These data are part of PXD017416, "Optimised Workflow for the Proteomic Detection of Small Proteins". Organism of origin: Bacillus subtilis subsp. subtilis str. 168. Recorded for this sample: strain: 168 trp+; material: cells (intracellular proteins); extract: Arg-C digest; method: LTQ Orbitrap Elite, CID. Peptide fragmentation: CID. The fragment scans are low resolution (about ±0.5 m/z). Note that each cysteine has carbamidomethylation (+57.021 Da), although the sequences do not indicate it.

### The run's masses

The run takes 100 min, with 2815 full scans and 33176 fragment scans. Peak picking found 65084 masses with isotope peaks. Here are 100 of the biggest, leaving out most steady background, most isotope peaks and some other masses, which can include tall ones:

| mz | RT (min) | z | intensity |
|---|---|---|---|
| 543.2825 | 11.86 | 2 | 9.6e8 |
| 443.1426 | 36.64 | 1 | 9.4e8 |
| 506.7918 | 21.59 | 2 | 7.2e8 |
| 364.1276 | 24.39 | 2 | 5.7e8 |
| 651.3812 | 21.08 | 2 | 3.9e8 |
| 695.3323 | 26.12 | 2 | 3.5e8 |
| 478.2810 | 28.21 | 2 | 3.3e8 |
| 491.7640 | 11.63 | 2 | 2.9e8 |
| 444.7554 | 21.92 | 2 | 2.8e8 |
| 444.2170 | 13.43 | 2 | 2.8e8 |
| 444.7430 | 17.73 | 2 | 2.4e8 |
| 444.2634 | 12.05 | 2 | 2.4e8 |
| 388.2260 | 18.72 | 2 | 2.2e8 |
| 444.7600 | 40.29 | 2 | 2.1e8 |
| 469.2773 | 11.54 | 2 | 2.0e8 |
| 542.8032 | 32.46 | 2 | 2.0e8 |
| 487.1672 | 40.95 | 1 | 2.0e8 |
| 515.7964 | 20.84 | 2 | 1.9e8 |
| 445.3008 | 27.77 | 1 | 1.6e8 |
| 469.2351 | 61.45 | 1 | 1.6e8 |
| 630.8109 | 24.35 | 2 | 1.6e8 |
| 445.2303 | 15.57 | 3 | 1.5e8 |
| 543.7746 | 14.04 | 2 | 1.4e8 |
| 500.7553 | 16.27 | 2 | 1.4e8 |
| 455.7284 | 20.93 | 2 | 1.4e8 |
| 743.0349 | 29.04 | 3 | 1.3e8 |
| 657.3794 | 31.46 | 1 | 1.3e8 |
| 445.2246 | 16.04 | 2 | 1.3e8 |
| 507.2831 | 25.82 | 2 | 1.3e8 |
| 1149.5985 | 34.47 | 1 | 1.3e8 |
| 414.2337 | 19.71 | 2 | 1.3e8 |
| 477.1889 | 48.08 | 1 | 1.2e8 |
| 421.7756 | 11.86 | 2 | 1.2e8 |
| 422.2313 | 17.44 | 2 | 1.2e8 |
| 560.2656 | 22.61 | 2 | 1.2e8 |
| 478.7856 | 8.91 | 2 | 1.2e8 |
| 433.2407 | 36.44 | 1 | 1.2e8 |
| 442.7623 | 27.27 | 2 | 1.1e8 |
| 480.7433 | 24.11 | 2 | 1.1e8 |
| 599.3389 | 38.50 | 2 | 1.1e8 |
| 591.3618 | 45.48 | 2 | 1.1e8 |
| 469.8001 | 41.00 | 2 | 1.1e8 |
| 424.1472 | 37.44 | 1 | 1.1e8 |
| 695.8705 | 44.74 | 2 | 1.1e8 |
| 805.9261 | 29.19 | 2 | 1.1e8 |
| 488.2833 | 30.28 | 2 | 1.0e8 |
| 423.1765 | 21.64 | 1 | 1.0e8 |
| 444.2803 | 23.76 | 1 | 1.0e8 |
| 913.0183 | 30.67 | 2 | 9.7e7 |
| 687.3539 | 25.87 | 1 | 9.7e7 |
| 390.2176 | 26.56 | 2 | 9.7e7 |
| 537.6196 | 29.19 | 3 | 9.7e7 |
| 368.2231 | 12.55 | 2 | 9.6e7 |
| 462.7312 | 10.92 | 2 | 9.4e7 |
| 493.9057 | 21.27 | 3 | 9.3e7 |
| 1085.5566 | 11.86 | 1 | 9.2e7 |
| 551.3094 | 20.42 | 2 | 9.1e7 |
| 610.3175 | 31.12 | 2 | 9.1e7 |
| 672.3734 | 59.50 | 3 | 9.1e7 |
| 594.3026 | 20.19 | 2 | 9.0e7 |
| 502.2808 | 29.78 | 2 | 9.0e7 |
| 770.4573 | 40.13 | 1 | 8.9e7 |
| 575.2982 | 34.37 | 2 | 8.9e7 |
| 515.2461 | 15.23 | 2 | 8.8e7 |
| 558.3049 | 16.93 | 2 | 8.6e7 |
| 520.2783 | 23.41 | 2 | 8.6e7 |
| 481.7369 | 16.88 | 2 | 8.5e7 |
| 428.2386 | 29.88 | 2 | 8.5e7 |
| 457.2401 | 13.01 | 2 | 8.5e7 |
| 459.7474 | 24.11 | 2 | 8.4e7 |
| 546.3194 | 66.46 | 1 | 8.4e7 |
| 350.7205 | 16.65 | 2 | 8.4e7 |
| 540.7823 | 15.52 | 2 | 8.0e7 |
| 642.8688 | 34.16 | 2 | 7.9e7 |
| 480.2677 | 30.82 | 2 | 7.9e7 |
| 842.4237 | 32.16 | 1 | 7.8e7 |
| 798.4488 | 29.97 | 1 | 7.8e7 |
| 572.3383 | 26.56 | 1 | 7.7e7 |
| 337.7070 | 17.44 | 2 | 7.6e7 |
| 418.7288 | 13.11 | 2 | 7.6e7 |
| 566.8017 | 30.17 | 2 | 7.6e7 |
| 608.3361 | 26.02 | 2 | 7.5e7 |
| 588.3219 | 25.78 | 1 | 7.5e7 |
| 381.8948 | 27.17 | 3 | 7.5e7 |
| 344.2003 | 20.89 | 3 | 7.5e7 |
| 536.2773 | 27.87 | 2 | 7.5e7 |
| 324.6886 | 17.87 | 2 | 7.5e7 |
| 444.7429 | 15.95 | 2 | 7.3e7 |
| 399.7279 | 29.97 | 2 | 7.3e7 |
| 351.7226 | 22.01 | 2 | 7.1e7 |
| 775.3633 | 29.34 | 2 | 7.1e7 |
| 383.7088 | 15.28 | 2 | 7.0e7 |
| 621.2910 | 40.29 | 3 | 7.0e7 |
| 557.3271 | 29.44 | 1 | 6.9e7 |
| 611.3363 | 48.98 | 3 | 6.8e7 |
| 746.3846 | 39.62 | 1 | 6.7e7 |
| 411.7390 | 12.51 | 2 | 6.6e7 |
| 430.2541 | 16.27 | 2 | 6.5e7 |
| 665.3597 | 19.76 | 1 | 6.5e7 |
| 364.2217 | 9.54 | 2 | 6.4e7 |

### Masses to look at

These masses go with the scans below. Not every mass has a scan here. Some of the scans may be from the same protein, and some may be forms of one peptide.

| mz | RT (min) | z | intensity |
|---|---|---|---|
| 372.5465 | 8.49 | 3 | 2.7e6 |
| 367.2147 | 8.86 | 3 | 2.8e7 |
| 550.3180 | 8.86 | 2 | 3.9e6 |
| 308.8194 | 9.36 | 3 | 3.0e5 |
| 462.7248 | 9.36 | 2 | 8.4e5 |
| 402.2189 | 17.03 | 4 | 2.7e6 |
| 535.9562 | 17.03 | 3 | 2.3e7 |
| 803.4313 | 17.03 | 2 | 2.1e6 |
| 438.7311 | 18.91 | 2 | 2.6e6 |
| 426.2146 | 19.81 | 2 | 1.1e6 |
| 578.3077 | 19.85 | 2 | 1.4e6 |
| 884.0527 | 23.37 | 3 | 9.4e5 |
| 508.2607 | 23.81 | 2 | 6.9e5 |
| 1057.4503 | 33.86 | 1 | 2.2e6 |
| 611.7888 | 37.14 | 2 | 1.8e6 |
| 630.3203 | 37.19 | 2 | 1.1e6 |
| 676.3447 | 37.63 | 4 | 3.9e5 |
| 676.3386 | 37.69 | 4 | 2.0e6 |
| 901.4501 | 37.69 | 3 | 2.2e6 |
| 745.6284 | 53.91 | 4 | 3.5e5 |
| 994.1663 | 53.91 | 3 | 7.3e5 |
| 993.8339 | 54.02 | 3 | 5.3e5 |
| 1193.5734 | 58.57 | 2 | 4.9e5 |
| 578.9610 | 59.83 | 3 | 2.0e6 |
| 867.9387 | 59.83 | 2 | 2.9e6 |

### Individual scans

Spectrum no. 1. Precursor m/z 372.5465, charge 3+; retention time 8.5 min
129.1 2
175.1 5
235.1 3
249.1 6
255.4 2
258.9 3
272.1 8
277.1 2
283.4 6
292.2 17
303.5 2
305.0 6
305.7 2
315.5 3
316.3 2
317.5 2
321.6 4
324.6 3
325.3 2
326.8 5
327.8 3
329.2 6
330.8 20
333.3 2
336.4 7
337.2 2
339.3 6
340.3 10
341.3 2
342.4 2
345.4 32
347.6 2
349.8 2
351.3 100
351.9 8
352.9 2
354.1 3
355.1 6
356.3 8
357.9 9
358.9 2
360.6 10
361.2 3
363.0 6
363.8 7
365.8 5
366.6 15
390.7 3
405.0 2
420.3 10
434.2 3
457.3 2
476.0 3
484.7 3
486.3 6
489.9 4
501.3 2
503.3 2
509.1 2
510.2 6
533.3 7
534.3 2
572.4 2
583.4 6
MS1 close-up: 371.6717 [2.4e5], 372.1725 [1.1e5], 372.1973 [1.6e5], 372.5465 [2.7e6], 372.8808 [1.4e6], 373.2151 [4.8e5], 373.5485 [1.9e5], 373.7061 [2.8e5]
Ion assignments:
- y1+, 175.1
- y2+, 272.1
- b2+, 277.1
- y5++, 292.2
- precursor-H2O+++, 366.6
- y7++, 420.3
- y4+, 486.3
- b4+, 533.3
- b4+ isotope, 534.3
- y5+, 583.4
Sequence: M(ox)EKKPLTPR
How sure: 99%
Protein: ATP-dependent protease ATPase subunit ClpY (clpY, P39778)

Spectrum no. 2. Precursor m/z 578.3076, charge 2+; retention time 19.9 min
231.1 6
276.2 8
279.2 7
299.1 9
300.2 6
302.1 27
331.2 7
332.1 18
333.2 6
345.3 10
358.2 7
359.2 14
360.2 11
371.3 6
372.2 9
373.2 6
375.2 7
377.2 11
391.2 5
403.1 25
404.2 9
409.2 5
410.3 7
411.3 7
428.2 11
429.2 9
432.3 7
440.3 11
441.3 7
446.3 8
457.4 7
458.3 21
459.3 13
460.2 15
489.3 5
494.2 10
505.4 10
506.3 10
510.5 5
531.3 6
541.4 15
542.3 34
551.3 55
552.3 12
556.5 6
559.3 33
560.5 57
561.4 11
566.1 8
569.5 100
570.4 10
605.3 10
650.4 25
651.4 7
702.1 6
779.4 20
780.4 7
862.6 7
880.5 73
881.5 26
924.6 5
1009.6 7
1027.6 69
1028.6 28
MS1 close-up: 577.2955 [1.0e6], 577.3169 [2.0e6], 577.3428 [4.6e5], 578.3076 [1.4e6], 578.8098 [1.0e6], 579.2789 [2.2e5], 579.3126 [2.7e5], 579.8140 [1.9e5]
Ion assignments:
- b2+, 276.2
- y3+, 331.2
- b3-H2O+, 359.2
- b3+, 377.2
- b4-NH3+, 489.3
- y4+, 494.2
- b4+, 506.3
- y5+, 551.3
- y5+ isotope, 552.3
- precursor-H2O++, 569.5
- b5+, 605.3
- y6+, 650.4
- y6+ isotope, 651.4
- y7+, 779.4
- y7+ isotope, 780.4
- y8+, 880.5
- y8+ isotope, 881.5
- b8+, 924.6
- y9-H2O+, 1009.6
- y9+, 1027.6
- y9+ isotope, 1028.6
Sequence: KFTEVGYVGR
How sure: 99%
Protein: ATP-dependent protease ATPase subunit ClpY (clpY, P39778)

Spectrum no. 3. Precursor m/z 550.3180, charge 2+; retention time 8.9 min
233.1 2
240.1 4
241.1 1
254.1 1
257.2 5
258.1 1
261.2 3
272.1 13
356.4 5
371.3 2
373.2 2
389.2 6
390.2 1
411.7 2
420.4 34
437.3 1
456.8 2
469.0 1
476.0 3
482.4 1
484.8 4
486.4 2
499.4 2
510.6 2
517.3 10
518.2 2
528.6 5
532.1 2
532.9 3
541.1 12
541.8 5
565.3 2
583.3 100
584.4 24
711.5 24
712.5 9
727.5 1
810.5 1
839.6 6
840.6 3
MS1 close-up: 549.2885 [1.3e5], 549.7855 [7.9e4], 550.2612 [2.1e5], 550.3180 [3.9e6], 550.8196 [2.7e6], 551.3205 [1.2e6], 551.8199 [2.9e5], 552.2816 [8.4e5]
Relative to scan 1, this peptide measures about 16.00 Da lighter. The peaks in common include that scan's y2+, y5+ and y7++. Shifted by that mass: that scan's b2+ to 261.2, b4+ to 517.3.
Ion assignments:
- a2+, 233.1
- b2+, 261.2
- y2+, 272.1
- y3+, 373.2
- b3+, 389.2
- b3+ isotope, 390.2
- y7++, 420.4
- y8++, 484.8
- b4+, 517.3
- b4+ isotope, 518.2
- precursor-H2O++, 541.1
- y5+, 583.3
- y5+ isotope, 584.4
- y6+, 711.5
- y6+ isotope, 712.5
- b6+, 727.5
- y7+, 839.6
- y7+ isotope, 840.6
Sequence: MEKKPLTPR
How sure: 99%
Protein: ATP-dependent protease ATPase subunit ClpY (clpY, P39778)

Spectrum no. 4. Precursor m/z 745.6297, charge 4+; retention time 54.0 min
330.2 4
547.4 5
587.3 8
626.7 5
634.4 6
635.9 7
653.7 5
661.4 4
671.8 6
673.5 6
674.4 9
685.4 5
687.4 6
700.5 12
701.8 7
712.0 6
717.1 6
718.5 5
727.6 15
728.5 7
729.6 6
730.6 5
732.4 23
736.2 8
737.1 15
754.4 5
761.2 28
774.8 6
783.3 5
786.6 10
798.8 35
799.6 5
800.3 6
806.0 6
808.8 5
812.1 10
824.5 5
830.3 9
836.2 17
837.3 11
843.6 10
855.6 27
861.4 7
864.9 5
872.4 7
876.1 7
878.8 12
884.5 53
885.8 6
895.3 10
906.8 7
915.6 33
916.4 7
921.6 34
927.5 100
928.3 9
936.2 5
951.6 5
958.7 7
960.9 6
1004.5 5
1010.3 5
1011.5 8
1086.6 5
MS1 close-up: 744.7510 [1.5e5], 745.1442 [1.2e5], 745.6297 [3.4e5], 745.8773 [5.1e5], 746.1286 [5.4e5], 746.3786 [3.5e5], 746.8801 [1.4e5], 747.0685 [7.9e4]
Ion assignments:
- b3+, 330.2
- y5+, 547.4
- b6+, 587.3
- y6+, 634.4
- y20+++, 674.4
- b7+, 700.5
- y23+++, 798.8
- b24+++, 812.1
- y24+++, 836.2
- y9-H2O+, 861.4
- y26+++, 884.5
- y27+++, 927.5
- b21++, 1086.6
Sequence: AEESGIIFIDEIDKIAKNGGASSSADVSR
How sure: 99%
Protein: ATP-dependent protease ATPase subunit ClpY (clpY, P39778)

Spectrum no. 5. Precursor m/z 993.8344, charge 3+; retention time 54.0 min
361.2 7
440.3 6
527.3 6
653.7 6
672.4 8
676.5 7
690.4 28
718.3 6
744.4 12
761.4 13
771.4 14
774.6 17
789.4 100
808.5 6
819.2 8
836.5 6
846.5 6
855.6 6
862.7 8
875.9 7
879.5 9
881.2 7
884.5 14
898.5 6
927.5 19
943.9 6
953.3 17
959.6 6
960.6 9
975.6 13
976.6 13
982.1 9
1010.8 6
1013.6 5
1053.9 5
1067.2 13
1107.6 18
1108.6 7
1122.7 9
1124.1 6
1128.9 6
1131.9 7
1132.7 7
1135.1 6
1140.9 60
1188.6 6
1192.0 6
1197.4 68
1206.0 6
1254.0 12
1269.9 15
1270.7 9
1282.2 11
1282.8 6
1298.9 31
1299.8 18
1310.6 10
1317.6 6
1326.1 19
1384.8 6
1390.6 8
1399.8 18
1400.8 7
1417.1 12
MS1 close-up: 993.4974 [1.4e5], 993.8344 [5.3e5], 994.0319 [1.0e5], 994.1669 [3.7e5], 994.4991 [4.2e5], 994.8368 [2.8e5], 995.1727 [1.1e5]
Ion assignments:
- y3+, 361.2
- y9++, 440.3
- a7+, 672.4
- y16++, 774.6
- y8+, 808.5
- y9+, 879.5
- y26+++, 884.5
- y27+++, 927.5
- y19++, 953.3
- b9+, 960.6
- y11-H2O+, 975.6
- y20++, 1010.8
- b19-H2O++, 1013.6
- y21++, 1067.2
- y12+, 1107.6
- y12+ isotope, 1108.6
- y22++, 1140.9
- y23++, 1197.4
- y24++, 1254.0
- y25++, 1282.2
- b26++, 1310.6
- b12+, 1317.6
- y26++, 1326.1
Sequence: AEESGIIFIDEIDKIAKNGGASSSADVSR
How sure: 99%
Protein: ATP-dependent protease ATPase subunit ClpY (clpY, P39778)

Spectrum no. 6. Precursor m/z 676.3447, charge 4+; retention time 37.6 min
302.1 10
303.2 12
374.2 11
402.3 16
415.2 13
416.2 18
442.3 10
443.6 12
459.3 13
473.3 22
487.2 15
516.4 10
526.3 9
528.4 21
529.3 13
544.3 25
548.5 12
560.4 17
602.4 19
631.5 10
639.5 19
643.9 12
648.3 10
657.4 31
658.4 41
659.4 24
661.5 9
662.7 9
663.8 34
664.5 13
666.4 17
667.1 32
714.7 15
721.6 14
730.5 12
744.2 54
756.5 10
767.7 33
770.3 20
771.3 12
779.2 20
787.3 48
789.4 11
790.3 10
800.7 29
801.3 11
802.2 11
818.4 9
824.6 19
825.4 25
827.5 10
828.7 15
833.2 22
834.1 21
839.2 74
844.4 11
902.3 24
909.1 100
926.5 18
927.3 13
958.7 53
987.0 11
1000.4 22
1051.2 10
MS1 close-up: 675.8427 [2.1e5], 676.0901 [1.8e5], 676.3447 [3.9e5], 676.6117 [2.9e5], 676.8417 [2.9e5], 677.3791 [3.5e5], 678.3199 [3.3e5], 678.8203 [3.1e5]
Ion assignments:
- y2+, 303.2
- y3+, 402.3
- b4+, 442.3
- y4+, 473.3
- y5+, 602.4
- y11++, 631.5
- b18+++, 658.4
- b12++, 663.8
- b13++, 721.6
- y6+, 730.5
- b20+++, 744.2
- b21+++, 767.7
- y7+ or b14++, 787.3
- b15++, 844.4
- b16++, 909.1
- b17++, 958.7
- b18++, 987.0
- b19++, 1051.2
Sequence: KVLTNEEASKLIDMDEVGQEAVQR
How sure: 99%
Protein: ATP-dependent protease ATPase subunit ClpY (clpY, P39778)

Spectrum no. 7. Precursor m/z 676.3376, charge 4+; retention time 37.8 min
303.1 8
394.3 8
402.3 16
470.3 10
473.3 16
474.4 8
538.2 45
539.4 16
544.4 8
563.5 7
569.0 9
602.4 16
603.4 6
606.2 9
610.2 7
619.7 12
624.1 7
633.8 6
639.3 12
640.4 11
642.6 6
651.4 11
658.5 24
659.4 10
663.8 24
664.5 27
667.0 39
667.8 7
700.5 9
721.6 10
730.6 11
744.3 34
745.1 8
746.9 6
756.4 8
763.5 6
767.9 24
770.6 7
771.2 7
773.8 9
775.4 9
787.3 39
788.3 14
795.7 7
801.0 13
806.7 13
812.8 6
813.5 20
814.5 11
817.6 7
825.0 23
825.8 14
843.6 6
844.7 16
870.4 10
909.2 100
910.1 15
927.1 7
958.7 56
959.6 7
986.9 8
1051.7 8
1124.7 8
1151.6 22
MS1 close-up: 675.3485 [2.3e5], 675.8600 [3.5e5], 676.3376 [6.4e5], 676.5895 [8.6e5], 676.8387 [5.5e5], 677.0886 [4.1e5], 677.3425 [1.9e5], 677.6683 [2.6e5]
Same precursor as scan 6 and at about the same time. The peaks in common include scan 6's b18+++, b20+++, b21+++, y2+, y3+, y4+, y5+ and y6+.
Ion assignments:
- y2+, 303.1
- y7++, 394.3
- y3+, 402.3
- y4+, 473.3
- b5-H2O+, 538.2
- y5+, 602.4
- y5+ isotope, 603.4
- b18+++, 658.5
- b12++, 663.8
- b13++, 721.6
- y6+, 730.6
- b20+++, 744.3
- b21+++, 767.9
- y7+ or b14++, 787.3
- b22+++, 801.0
- b15++, 844.7
- b16++, 909.2
- b17++, 958.7
- b18++, 986.9
Sequence: KVLTNEEASKLIDMDEVGQEAVQR
How sure: 90%
Protein: ATP-dependent protease ATPase subunit ClpY (clpY, P39778)

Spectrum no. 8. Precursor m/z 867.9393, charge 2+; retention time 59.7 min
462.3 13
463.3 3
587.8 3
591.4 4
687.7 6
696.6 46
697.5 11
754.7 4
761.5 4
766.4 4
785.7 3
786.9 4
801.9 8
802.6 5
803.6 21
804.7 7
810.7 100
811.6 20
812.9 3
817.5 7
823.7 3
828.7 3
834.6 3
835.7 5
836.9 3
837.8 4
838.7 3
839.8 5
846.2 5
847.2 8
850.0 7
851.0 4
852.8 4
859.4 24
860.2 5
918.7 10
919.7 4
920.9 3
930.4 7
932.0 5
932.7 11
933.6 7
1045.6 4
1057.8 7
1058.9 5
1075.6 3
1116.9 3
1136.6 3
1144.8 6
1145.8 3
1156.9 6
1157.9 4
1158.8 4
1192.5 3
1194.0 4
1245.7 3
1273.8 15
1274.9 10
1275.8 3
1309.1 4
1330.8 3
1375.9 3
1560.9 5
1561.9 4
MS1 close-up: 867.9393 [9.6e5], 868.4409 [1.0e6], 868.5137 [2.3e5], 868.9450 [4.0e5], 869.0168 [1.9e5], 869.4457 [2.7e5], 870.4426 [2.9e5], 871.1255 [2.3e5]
Ion assignments:
- y4+, 462.3
- y4+ isotope, 463.3
- y5+, 591.4
- y12++, 696.6
- y7-H2O+, 785.7
- y7+, 803.6
- y7+ isotope, 804.7
- y14++, 810.7
- b7+, 817.5
- precursor-H2O++, 859.4
- y8+, 918.7
- y8+ isotope, 919.7
- b8+, 932.7
- b8+ isotope, 933.6
- b9+, 1045.6
- y9-NH3+, 1057.8
- y9-NH3+ isotope, 1058.9
- b10+, 1144.8
- b10+ isotope, 1145.8
- b11+, 1273.8
- b11+ isotope, 1274.9
- b14+, 1560.9
- b14+ isotope, 1561.9
Sequence: DVESMVRDLVETSVR
How sure: 99%
Protein: ATP-dependent protease ATPase subunit ClpY (clpY, P39778)

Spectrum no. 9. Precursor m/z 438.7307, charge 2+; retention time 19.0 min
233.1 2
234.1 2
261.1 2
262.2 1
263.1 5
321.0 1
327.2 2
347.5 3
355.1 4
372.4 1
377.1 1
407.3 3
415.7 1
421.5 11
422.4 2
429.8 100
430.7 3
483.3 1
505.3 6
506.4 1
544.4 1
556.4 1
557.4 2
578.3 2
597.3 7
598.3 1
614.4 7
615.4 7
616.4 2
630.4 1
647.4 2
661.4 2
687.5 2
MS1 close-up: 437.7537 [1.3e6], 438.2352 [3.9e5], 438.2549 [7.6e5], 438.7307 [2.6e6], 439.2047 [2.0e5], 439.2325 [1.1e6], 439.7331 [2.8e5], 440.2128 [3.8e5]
Ion assignments:
- y2+, 263.1
- b4-NH3+, 355.1
- precursor-H2O++, 429.8
- y4+, 505.3
- y4+ isotope, 506.4
- b6-NH3+, 597.3
- b6-NH3+ isotope, 598.3
- b6+, 614.4
- y6+, 661.4
Sequence: QSGVKNPF
How sure: 98%
Protein: ATP-dependent protease ATPase subunit ClpY (clpY, P39778)

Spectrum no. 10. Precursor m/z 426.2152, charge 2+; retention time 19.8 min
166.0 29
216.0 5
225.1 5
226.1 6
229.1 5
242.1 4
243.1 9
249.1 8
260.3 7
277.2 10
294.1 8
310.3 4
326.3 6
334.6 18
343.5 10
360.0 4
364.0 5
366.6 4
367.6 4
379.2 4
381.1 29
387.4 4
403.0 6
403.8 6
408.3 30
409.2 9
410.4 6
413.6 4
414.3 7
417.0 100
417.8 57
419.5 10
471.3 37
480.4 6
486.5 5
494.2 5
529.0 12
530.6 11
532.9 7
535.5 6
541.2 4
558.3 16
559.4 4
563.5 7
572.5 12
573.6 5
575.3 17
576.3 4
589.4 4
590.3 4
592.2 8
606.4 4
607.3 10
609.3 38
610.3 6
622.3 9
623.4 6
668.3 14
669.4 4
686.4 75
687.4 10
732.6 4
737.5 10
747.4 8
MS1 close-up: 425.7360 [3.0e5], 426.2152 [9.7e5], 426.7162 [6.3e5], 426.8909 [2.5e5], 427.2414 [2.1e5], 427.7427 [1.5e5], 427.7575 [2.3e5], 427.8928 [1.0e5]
Ion assignments:
- y1+, 166.0
- b2-H2O+, 225.1
- b2-NH3+, 226.1
- b2+, 243.1
- y2-NH3+, 277.2
- y2+, 294.1
- y3+, 381.1
- precursor-H2O++, 417.0
- b4+, 471.3
- y4+, 494.2
- b5-NH3+, 541.2
- b5+, 558.3
- b5+ isotope, 559.4
- y5-NH3+, 592.2
- y5+, 609.3
- y5+ isotope, 610.3
- b6-H2O+, 668.3
- b6+, 686.4
- b6+ isotope, 687.4
- y6+, 737.5
Sequence: NKDLSQF
How sure: 99%
Protein: ATP-dependent protease ATPase subunit ClpY (clpY, P39778)

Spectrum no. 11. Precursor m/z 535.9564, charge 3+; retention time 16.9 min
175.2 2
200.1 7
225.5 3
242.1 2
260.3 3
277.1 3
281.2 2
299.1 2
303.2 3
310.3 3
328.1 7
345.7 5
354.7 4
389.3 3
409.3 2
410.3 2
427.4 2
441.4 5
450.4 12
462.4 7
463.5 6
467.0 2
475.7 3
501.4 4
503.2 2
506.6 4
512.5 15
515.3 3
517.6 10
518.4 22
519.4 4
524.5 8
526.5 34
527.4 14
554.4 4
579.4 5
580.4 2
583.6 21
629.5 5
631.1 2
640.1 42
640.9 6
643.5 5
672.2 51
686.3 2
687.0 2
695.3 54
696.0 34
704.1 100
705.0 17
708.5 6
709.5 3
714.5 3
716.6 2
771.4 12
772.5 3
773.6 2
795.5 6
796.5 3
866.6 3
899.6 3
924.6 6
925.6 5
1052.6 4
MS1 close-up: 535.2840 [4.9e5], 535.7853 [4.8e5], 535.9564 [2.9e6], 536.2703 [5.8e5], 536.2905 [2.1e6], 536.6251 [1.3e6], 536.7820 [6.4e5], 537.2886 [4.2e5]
Ion assignments:
- y1+, 175.2
- b2+, 200.1
- y2+, 303.2
- b3-H2O+, 310.3
- b3+, 328.1
- b4+, 441.4
- y3+, 450.4
- y12+++, 512.5
- y8++ or a5+, 526.5
- b5+, 554.4
- y4+, 579.4
- y4+ isotope, 580.4
- y9++, 583.6
- y10++, 640.1
- y11++, 704.1
- y5+, 708.5
- y5+ isotope, 709.5
- b12++, 716.6
- y7+, 924.6
- y8+, 1052.6
Sequence: AKQLIQSEEEFKR
How sure: 99%
Protein: Monothiol bacilliredoxin BrxC (brxC, P39914)

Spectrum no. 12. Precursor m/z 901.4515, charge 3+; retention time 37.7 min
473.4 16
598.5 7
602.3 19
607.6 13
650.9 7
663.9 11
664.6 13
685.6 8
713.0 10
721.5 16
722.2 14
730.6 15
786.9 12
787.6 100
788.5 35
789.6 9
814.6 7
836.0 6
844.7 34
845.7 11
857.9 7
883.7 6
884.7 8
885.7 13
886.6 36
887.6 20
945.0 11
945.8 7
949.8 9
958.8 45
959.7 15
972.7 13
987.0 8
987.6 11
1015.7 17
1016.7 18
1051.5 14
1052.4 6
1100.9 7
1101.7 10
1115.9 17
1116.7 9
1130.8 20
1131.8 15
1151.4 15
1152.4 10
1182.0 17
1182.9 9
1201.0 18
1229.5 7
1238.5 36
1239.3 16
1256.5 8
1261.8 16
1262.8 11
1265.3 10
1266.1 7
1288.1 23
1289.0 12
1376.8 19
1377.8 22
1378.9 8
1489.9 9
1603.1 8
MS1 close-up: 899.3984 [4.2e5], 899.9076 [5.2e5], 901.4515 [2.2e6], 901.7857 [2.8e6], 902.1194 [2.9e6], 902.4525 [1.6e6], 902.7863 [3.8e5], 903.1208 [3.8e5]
Same neutral mass as scan 7, at another charge and at about the same time. Shared peaks include that scan's b12++, b13++, b15++, b17++, b18++, y4+, y5+ and y6+.
Ion assignments:
- y4+, 473.4
- y5+, 602.3
- b11++, 607.6
- b12++, 663.9
- b6+, 685.6
- b13++, 721.5
- y6+, 730.6
- y7+, 787.6
- y7+ isotope, 788.5
- b7+, 814.6
- b15++, 844.7
- b8+, 885.7
- y8+, 886.6
- y8+ isotope, 887.6
- b17-H2O++, 949.8
- b17++, 958.8
- b9+, 972.7
- b18++, 987.0
- y9+, 1015.7
- b19++, 1051.5
- b10+, 1100.9
- b20++, 1115.9
- y10+, 1130.8
- y10+ isotope, 1131.8
- b21++, 1151.4
- y21++, 1182.0
- b22++, 1201.0
- y22-H2O++, 1229.5
- y22++, 1238.5
- y11+, 1261.8
- y11+ isotope, 1262.8
- y23++, 1288.1
- y12+, 1376.8
- y13+, 1489.9
- y14+, 1603.1
Sequence: KVLTNEEASKLIDMDEVGQEAVQR
How sure: 99%
Protein: ATP-dependent protease ATPase subunit ClpY (clpY, P39778)

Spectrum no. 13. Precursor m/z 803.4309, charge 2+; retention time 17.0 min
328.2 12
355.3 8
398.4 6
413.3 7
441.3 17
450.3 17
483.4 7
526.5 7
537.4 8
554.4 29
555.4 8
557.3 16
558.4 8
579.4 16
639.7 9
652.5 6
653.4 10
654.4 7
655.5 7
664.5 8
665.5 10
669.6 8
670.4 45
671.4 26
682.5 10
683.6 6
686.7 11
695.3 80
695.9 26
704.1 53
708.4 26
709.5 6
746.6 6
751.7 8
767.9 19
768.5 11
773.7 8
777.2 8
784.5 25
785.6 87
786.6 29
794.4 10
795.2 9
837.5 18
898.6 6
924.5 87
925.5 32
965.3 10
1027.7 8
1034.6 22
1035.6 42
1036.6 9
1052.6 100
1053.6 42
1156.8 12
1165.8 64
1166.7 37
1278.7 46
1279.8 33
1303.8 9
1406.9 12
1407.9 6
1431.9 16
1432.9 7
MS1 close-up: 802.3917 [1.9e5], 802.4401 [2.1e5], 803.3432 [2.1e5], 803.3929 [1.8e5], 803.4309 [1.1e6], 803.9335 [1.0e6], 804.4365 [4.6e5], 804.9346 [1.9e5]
Same neutral mass as scan 11, at another charge and at about the same time. The peaks in common include scan 11's b4+, b5+, y3+, y4+, y5+, y7+, y8+ and y11++.
Ion assignments:
- b3+, 328.2
- a4+, 413.3
- b4+, 441.3
- y3+, 450.3
- a5+, 526.5
- b5-NH3+, 537.4
- b5+, 554.4
- b5+ isotope, 555.4
- y4+, 579.4
- b11++, 652.5
- b6-H2O+, 664.5
- b6-NH3+, 665.5
- b6+, 682.5
- y11++, 704.1
- y5+, 708.4
- y5+ isotope, 709.5
- precursor-H2O++, 794.4
- y6+, 837.5
- b8+, 898.6
- y7+, 924.5
- y7+ isotope, 925.5
- b9+, 1027.7
- y8-H2O+, 1034.6
- y8+, 1052.6
- y8+ isotope, 1053.6
- b10+, 1156.8
- y9+, 1165.8
- y9+ isotope, 1166.7
- y10+, 1278.7
- y10+ isotope, 1279.8
- b11+, 1303.8
- y11+, 1406.9
- y11+ isotope, 1407.9
- b12+, 1431.9
- b12+ isotope, 1432.9
Sequence: AKQLIQSEEEFKR
How sure: 99%
Protein: Monothiol bacilliredoxin BrxC (brxC, P39914)

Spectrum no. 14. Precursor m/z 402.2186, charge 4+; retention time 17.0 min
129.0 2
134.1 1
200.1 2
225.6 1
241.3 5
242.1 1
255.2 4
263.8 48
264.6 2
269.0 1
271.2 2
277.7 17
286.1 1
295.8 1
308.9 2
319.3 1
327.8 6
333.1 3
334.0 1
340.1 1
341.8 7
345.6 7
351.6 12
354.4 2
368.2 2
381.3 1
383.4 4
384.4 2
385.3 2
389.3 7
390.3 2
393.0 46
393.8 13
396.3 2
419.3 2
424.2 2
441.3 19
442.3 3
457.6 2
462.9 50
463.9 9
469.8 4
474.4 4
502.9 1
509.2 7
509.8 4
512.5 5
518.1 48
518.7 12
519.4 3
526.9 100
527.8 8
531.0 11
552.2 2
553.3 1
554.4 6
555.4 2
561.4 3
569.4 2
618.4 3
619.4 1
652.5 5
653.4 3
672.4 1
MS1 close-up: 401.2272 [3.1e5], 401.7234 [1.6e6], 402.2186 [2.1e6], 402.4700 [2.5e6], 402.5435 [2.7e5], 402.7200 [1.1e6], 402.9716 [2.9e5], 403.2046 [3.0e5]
The same neutral mass as scan 13, at another charge and at about the same time. Shared peaks include scan 13's b4+, b5+ and b11++.
Ion assignments:
- b5++, 277.7
- b6++, 341.8
- y8+++, 351.6
- y6++, 419.3
- b4+, 441.3
- b4+ isotope, 442.3
- y7++, 462.9
- y8++, 526.9
- b5+, 554.4
- b5+ isotope, 555.4
- y4-H2O+, 561.4
- b11++, 652.5
Sequence: AKQLIQSEEEFKR
How sure: 99%
Protein: Monothiol bacilliredoxin BrxC (brxC, P39914)

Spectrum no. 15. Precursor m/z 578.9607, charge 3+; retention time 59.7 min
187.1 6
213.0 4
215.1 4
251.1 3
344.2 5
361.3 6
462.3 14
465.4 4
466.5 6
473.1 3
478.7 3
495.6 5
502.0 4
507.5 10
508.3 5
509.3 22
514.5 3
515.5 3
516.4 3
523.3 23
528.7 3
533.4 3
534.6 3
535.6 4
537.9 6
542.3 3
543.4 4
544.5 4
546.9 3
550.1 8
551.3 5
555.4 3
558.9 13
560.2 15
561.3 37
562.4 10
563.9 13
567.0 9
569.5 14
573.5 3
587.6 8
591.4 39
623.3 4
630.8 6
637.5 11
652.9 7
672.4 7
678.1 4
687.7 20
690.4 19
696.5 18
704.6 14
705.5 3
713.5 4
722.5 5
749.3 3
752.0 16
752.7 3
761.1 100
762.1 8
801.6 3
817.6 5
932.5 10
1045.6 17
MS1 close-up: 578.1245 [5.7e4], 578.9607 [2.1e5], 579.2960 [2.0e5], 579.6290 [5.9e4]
The same neutral mass as scan 8, in a different charge state and at about the same time. Shared peaks include scan 8's b8+, b9+, y4+, y5+ and y12++.
Ion assignments:
- a2+, 187.1
- b2+, 215.1
- b3+, 344.2
- y3+, 361.3
- y4+, 462.3
- b9++, 523.3
- y9++, 537.9
- b10-H2O++, 563.9
- y10++, 587.6
- y5+, 591.4
- b11++, 637.5
- y11++, 652.9
- y12-H2O++ or b12++, 687.7
- y6+, 690.4
- y12++, 696.5
- y13-H2O++, 752.0
- y13++, 761.1
- b8+, 932.5
- b9+, 1045.6
Sequence: DVESMVRDLVETSVR
How sure: 99%
Protein: ATP-dependent protease ATPase subunit ClpY (clpY, P39778)

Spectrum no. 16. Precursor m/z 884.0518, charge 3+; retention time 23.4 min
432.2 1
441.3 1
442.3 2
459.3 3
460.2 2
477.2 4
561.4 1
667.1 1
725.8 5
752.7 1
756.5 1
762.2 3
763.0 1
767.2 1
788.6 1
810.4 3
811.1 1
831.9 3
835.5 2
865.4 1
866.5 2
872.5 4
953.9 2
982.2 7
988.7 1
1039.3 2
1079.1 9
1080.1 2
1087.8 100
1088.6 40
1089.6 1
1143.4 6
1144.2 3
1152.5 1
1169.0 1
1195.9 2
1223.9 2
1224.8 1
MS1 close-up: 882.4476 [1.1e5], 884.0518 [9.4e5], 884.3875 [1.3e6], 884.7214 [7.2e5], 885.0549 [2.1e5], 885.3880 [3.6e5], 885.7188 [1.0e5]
Ion assignments:
- b5-H2O+, 459.3
- b5+, 477.2
- y17++, 982.2
- y19++, 1087.8
Sequence: FGGSQPNGEDEAESQEEANIEEKR
How sure: 90%
Protein: ATP-dependent protease ATPase subunit ClpY (clpY, P39778)

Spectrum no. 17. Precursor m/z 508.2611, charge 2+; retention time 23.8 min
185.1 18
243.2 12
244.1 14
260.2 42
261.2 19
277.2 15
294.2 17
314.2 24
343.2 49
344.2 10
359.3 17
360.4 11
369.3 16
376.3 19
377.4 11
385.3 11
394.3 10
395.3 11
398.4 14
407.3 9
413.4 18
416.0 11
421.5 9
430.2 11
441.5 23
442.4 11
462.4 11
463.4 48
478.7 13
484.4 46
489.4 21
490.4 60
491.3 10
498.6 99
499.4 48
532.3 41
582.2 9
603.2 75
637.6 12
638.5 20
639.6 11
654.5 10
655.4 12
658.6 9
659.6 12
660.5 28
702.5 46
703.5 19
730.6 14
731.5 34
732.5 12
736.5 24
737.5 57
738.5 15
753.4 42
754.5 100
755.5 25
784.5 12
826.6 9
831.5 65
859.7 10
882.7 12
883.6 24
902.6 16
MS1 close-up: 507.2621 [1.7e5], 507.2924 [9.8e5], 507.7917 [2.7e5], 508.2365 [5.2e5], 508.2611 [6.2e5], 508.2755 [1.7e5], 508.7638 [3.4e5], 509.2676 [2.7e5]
Ion assignments:
- b2+, 185.1
- b3+, 314.2
- y3+, 369.3
- b4-H2O+, 395.3
- b4+, 413.4
- b5+, 484.4
- y4+, 532.3
- y5+, 603.2
- y6+, 702.5
- y6+ isotope, 703.5
- b7+, 784.5
- y7+, 831.5
- b8+, 883.6
- y8+, 902.6
Sequence: IAEVAYHVN
How sure: 99%
Protein: ATP-dependent protease ATPase subunit ClpY (clpY, P39778)

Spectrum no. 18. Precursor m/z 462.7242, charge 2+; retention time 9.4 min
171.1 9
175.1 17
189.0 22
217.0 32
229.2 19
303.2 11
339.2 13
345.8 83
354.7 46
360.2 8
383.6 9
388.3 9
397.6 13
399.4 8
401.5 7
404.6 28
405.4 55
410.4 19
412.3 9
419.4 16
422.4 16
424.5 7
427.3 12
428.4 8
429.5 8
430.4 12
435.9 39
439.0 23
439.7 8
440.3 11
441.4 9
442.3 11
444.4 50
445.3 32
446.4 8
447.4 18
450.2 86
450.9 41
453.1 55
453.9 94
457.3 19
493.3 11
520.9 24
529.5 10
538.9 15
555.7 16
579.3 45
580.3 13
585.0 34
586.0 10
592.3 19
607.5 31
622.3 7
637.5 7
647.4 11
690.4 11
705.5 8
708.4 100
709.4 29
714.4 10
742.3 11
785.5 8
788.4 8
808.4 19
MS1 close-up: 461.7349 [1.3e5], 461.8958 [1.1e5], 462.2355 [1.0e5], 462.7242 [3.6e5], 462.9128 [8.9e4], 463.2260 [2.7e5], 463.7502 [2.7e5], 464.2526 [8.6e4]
Relative to scan 13, this peptide measures about 681.41 Da lighter. Recurring here: scan 13's y3+, y4+ and y5+. Shifted by that mass: scan 13's b8+ to 217.0 (b2+ here), b11+ to 622.3 (b5+ here).
Ion assignments:
- y1+, 175.1
- a2+, 189.0
- b2+, 217.0
- y2+, 303.2
- y5++, 354.7
- y6++, 419.4
- y3+, 450.2
- precursor-H2O++, 453.9
- y4+, 579.3
- y4+ isotope, 580.3
- b5+, 622.3
- y5+, 708.4
- y5+ isotope, 709.4
Sequence: SEEEFKR
How sure: 99%
Protein: Monothiol bacilliredoxin BrxC (brxC, P39914)

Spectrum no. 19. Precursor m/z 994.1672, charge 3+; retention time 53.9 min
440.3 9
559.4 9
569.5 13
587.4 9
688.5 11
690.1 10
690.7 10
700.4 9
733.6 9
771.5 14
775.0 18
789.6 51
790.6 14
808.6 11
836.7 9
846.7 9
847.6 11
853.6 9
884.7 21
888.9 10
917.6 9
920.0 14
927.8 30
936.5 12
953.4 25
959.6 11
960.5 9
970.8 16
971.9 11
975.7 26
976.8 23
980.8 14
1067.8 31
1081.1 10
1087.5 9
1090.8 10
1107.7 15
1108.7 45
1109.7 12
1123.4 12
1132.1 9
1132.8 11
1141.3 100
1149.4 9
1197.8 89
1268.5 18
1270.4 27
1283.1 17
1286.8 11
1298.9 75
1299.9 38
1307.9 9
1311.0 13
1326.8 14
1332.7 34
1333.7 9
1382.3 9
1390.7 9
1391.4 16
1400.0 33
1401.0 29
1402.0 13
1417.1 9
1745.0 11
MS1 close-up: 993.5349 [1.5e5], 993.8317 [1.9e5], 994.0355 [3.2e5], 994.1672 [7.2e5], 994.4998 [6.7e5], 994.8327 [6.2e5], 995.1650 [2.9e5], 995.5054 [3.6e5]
Relative to scan 4, the neutral mass is about 0.99 Da heavier. Recurring here: that scan's b6+, b7+, y24+++, y26+++ and y27+++.
Ion assignments:
- y9++, 440.3
- b6+, 587.4
- b7+, 700.4
- y16++, 775.0
- y8+, 808.6
- y24+++, 836.7
- b8+, 847.6
- y26+++, 884.7
- y18++, 888.9
- y27+++, 927.8
- y10+, 936.5
- y19++, 953.4
- y28+++, 970.8
- y21++, 1067.8
- b21++, 1087.5
- y12+, 1108.7
- y12+ isotope, 1109.7
- y22++, 1141.3
- y23++, 1197.8
- y25++, 1283.1
- b26++, 1311.0
- y27++, 1390.7
- b16+, 1745.0
Sequence: AEESGIIFIDEIDKIAKN(deam)GGASSSADVSR
How sure: 95%
Protein: ATP-dependent protease ATPase subunit ClpY (clpY, P39778)

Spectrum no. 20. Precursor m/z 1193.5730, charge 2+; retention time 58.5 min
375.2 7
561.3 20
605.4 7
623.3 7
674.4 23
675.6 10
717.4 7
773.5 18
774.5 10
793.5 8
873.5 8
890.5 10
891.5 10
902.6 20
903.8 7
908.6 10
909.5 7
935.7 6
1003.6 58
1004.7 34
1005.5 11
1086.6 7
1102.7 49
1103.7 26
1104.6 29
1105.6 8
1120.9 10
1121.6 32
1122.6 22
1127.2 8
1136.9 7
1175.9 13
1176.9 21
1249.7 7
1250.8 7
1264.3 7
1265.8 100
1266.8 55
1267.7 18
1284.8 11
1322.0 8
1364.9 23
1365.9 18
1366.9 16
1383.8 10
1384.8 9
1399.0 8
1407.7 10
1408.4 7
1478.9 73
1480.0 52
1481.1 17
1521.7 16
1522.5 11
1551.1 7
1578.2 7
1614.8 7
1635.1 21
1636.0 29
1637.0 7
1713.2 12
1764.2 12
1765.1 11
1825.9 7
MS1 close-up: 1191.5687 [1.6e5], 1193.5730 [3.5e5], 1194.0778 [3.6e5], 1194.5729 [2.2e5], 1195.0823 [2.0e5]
Ion assignments:
- y3+, 375.2
- y5+, 561.3
- b5-H2O+, 605.4
- b5+, 623.3
- y6+, 674.4
- y6+ isotope, 675.6
- y7+, 773.5
- y7+ isotope, 774.5
- y16-H2O++, 873.5
- b8-H2O+, 890.5
- y8+, 902.6
- y8+ isotope, 903.8
- b8+, 908.6
- b8+ isotope, 909.5
- y9+, 1003.6
- y9+ isotope, 1004.7
- y10+, 1102.7
- y10+ isotope, 1103.7
- b10-NH3+, 1104.6
- b10-NH3+ isotope, 1105.6
- b10+, 1121.6
- b10+ isotope, 1122.6
- y11+, 1265.8
- y11+ isotope, 1266.8
- b11+, 1284.8
- y12+, 1364.9
- y12+ isotope, 1365.9
- b12+, 1383.8
- b12+ isotope, 1384.8
- y13+, 1478.9
- y13+ isotope, 1480.0
- y15+, 1635.1
- y16+, 1764.2
- y16+ isotope, 1765.1
- b16+, 1825.9
Sequence: SYENEEGVNVYVTEVLADTVR
How sure: 99%
Protein: Single-stranded DNA-binding protein B (ssbB, C0SPB6)

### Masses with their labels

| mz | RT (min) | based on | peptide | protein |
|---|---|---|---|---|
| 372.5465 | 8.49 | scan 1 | M(ox)EKKPLTPR | clpY |
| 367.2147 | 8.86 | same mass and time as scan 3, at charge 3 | MEKKPLTPR | clpY |
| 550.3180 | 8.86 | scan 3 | MEKKPLTPR | clpY |
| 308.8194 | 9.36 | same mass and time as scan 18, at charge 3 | SEEEFKR | brxC |
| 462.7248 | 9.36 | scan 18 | SEEEFKR | brxC |
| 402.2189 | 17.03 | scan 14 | AKQLIQSEEEFKR | brxC |
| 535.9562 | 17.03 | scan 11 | AKQLIQSEEEFKR | brxC |
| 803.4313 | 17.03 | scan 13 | AKQLIQSEEEFKR | brxC |
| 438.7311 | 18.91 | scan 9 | QSGVKNPF | clpY |
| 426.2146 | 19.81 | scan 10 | NKDLSQF | clpY |
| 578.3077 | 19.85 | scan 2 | KFTEVGYVGR | clpY |
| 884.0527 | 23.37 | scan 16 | FGGSQPNGEDEAESQEEANIEEKR | clpY |
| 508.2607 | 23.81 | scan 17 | IAEVAYHVN | clpY |
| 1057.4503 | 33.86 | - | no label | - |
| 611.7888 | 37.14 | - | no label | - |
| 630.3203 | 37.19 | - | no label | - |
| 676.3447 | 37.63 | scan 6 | KVLTNEEASKLIDMDEVGQEAVQR | clpY |
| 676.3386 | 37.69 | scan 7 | KVLTNEEASKLIDMDEVGQEAVQR | clpY |
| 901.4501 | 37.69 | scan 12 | KVLTNEEASKLIDMDEVGQEAVQR | clpY |
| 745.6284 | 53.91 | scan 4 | AEESGIIFIDEIDKIAKNGGASSSADVSR | clpY |
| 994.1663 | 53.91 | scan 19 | AEESGIIFIDEIDKIAKN(deam)GGASSSADVSR | clpY |
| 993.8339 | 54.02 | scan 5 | AEESGIIFIDEIDKIAKNGGASSSADVSR | clpY |
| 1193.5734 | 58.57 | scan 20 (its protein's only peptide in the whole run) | SYENEEGVNVYVTEVLADTVR | ssbB (rests on one peptide) |
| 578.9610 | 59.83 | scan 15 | DVESMVRDLVETSVR | clpY |
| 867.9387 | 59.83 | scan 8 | DVESMVRDLVETSVR | clpY |

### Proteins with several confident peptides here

- Scans 1, 2, 3, 4, 5, 6, 7, 8, 9, 10, 12, 15, 16, 17 and 19: 9 peptides of ATP-dependent protease ATPase subunit ClpY (clpY, P39778). These scans cover residues 1-9, 87-111, 144-151, 155-178, 246-298, 400-408 and 459-465 of its 467 residues.
- Scans 11, 13, 14 and 18: 2 peptides of Monothiol bacilliredoxin BrxC (brxC, P39914). These scans cover residues 2-14 of its 108 residues.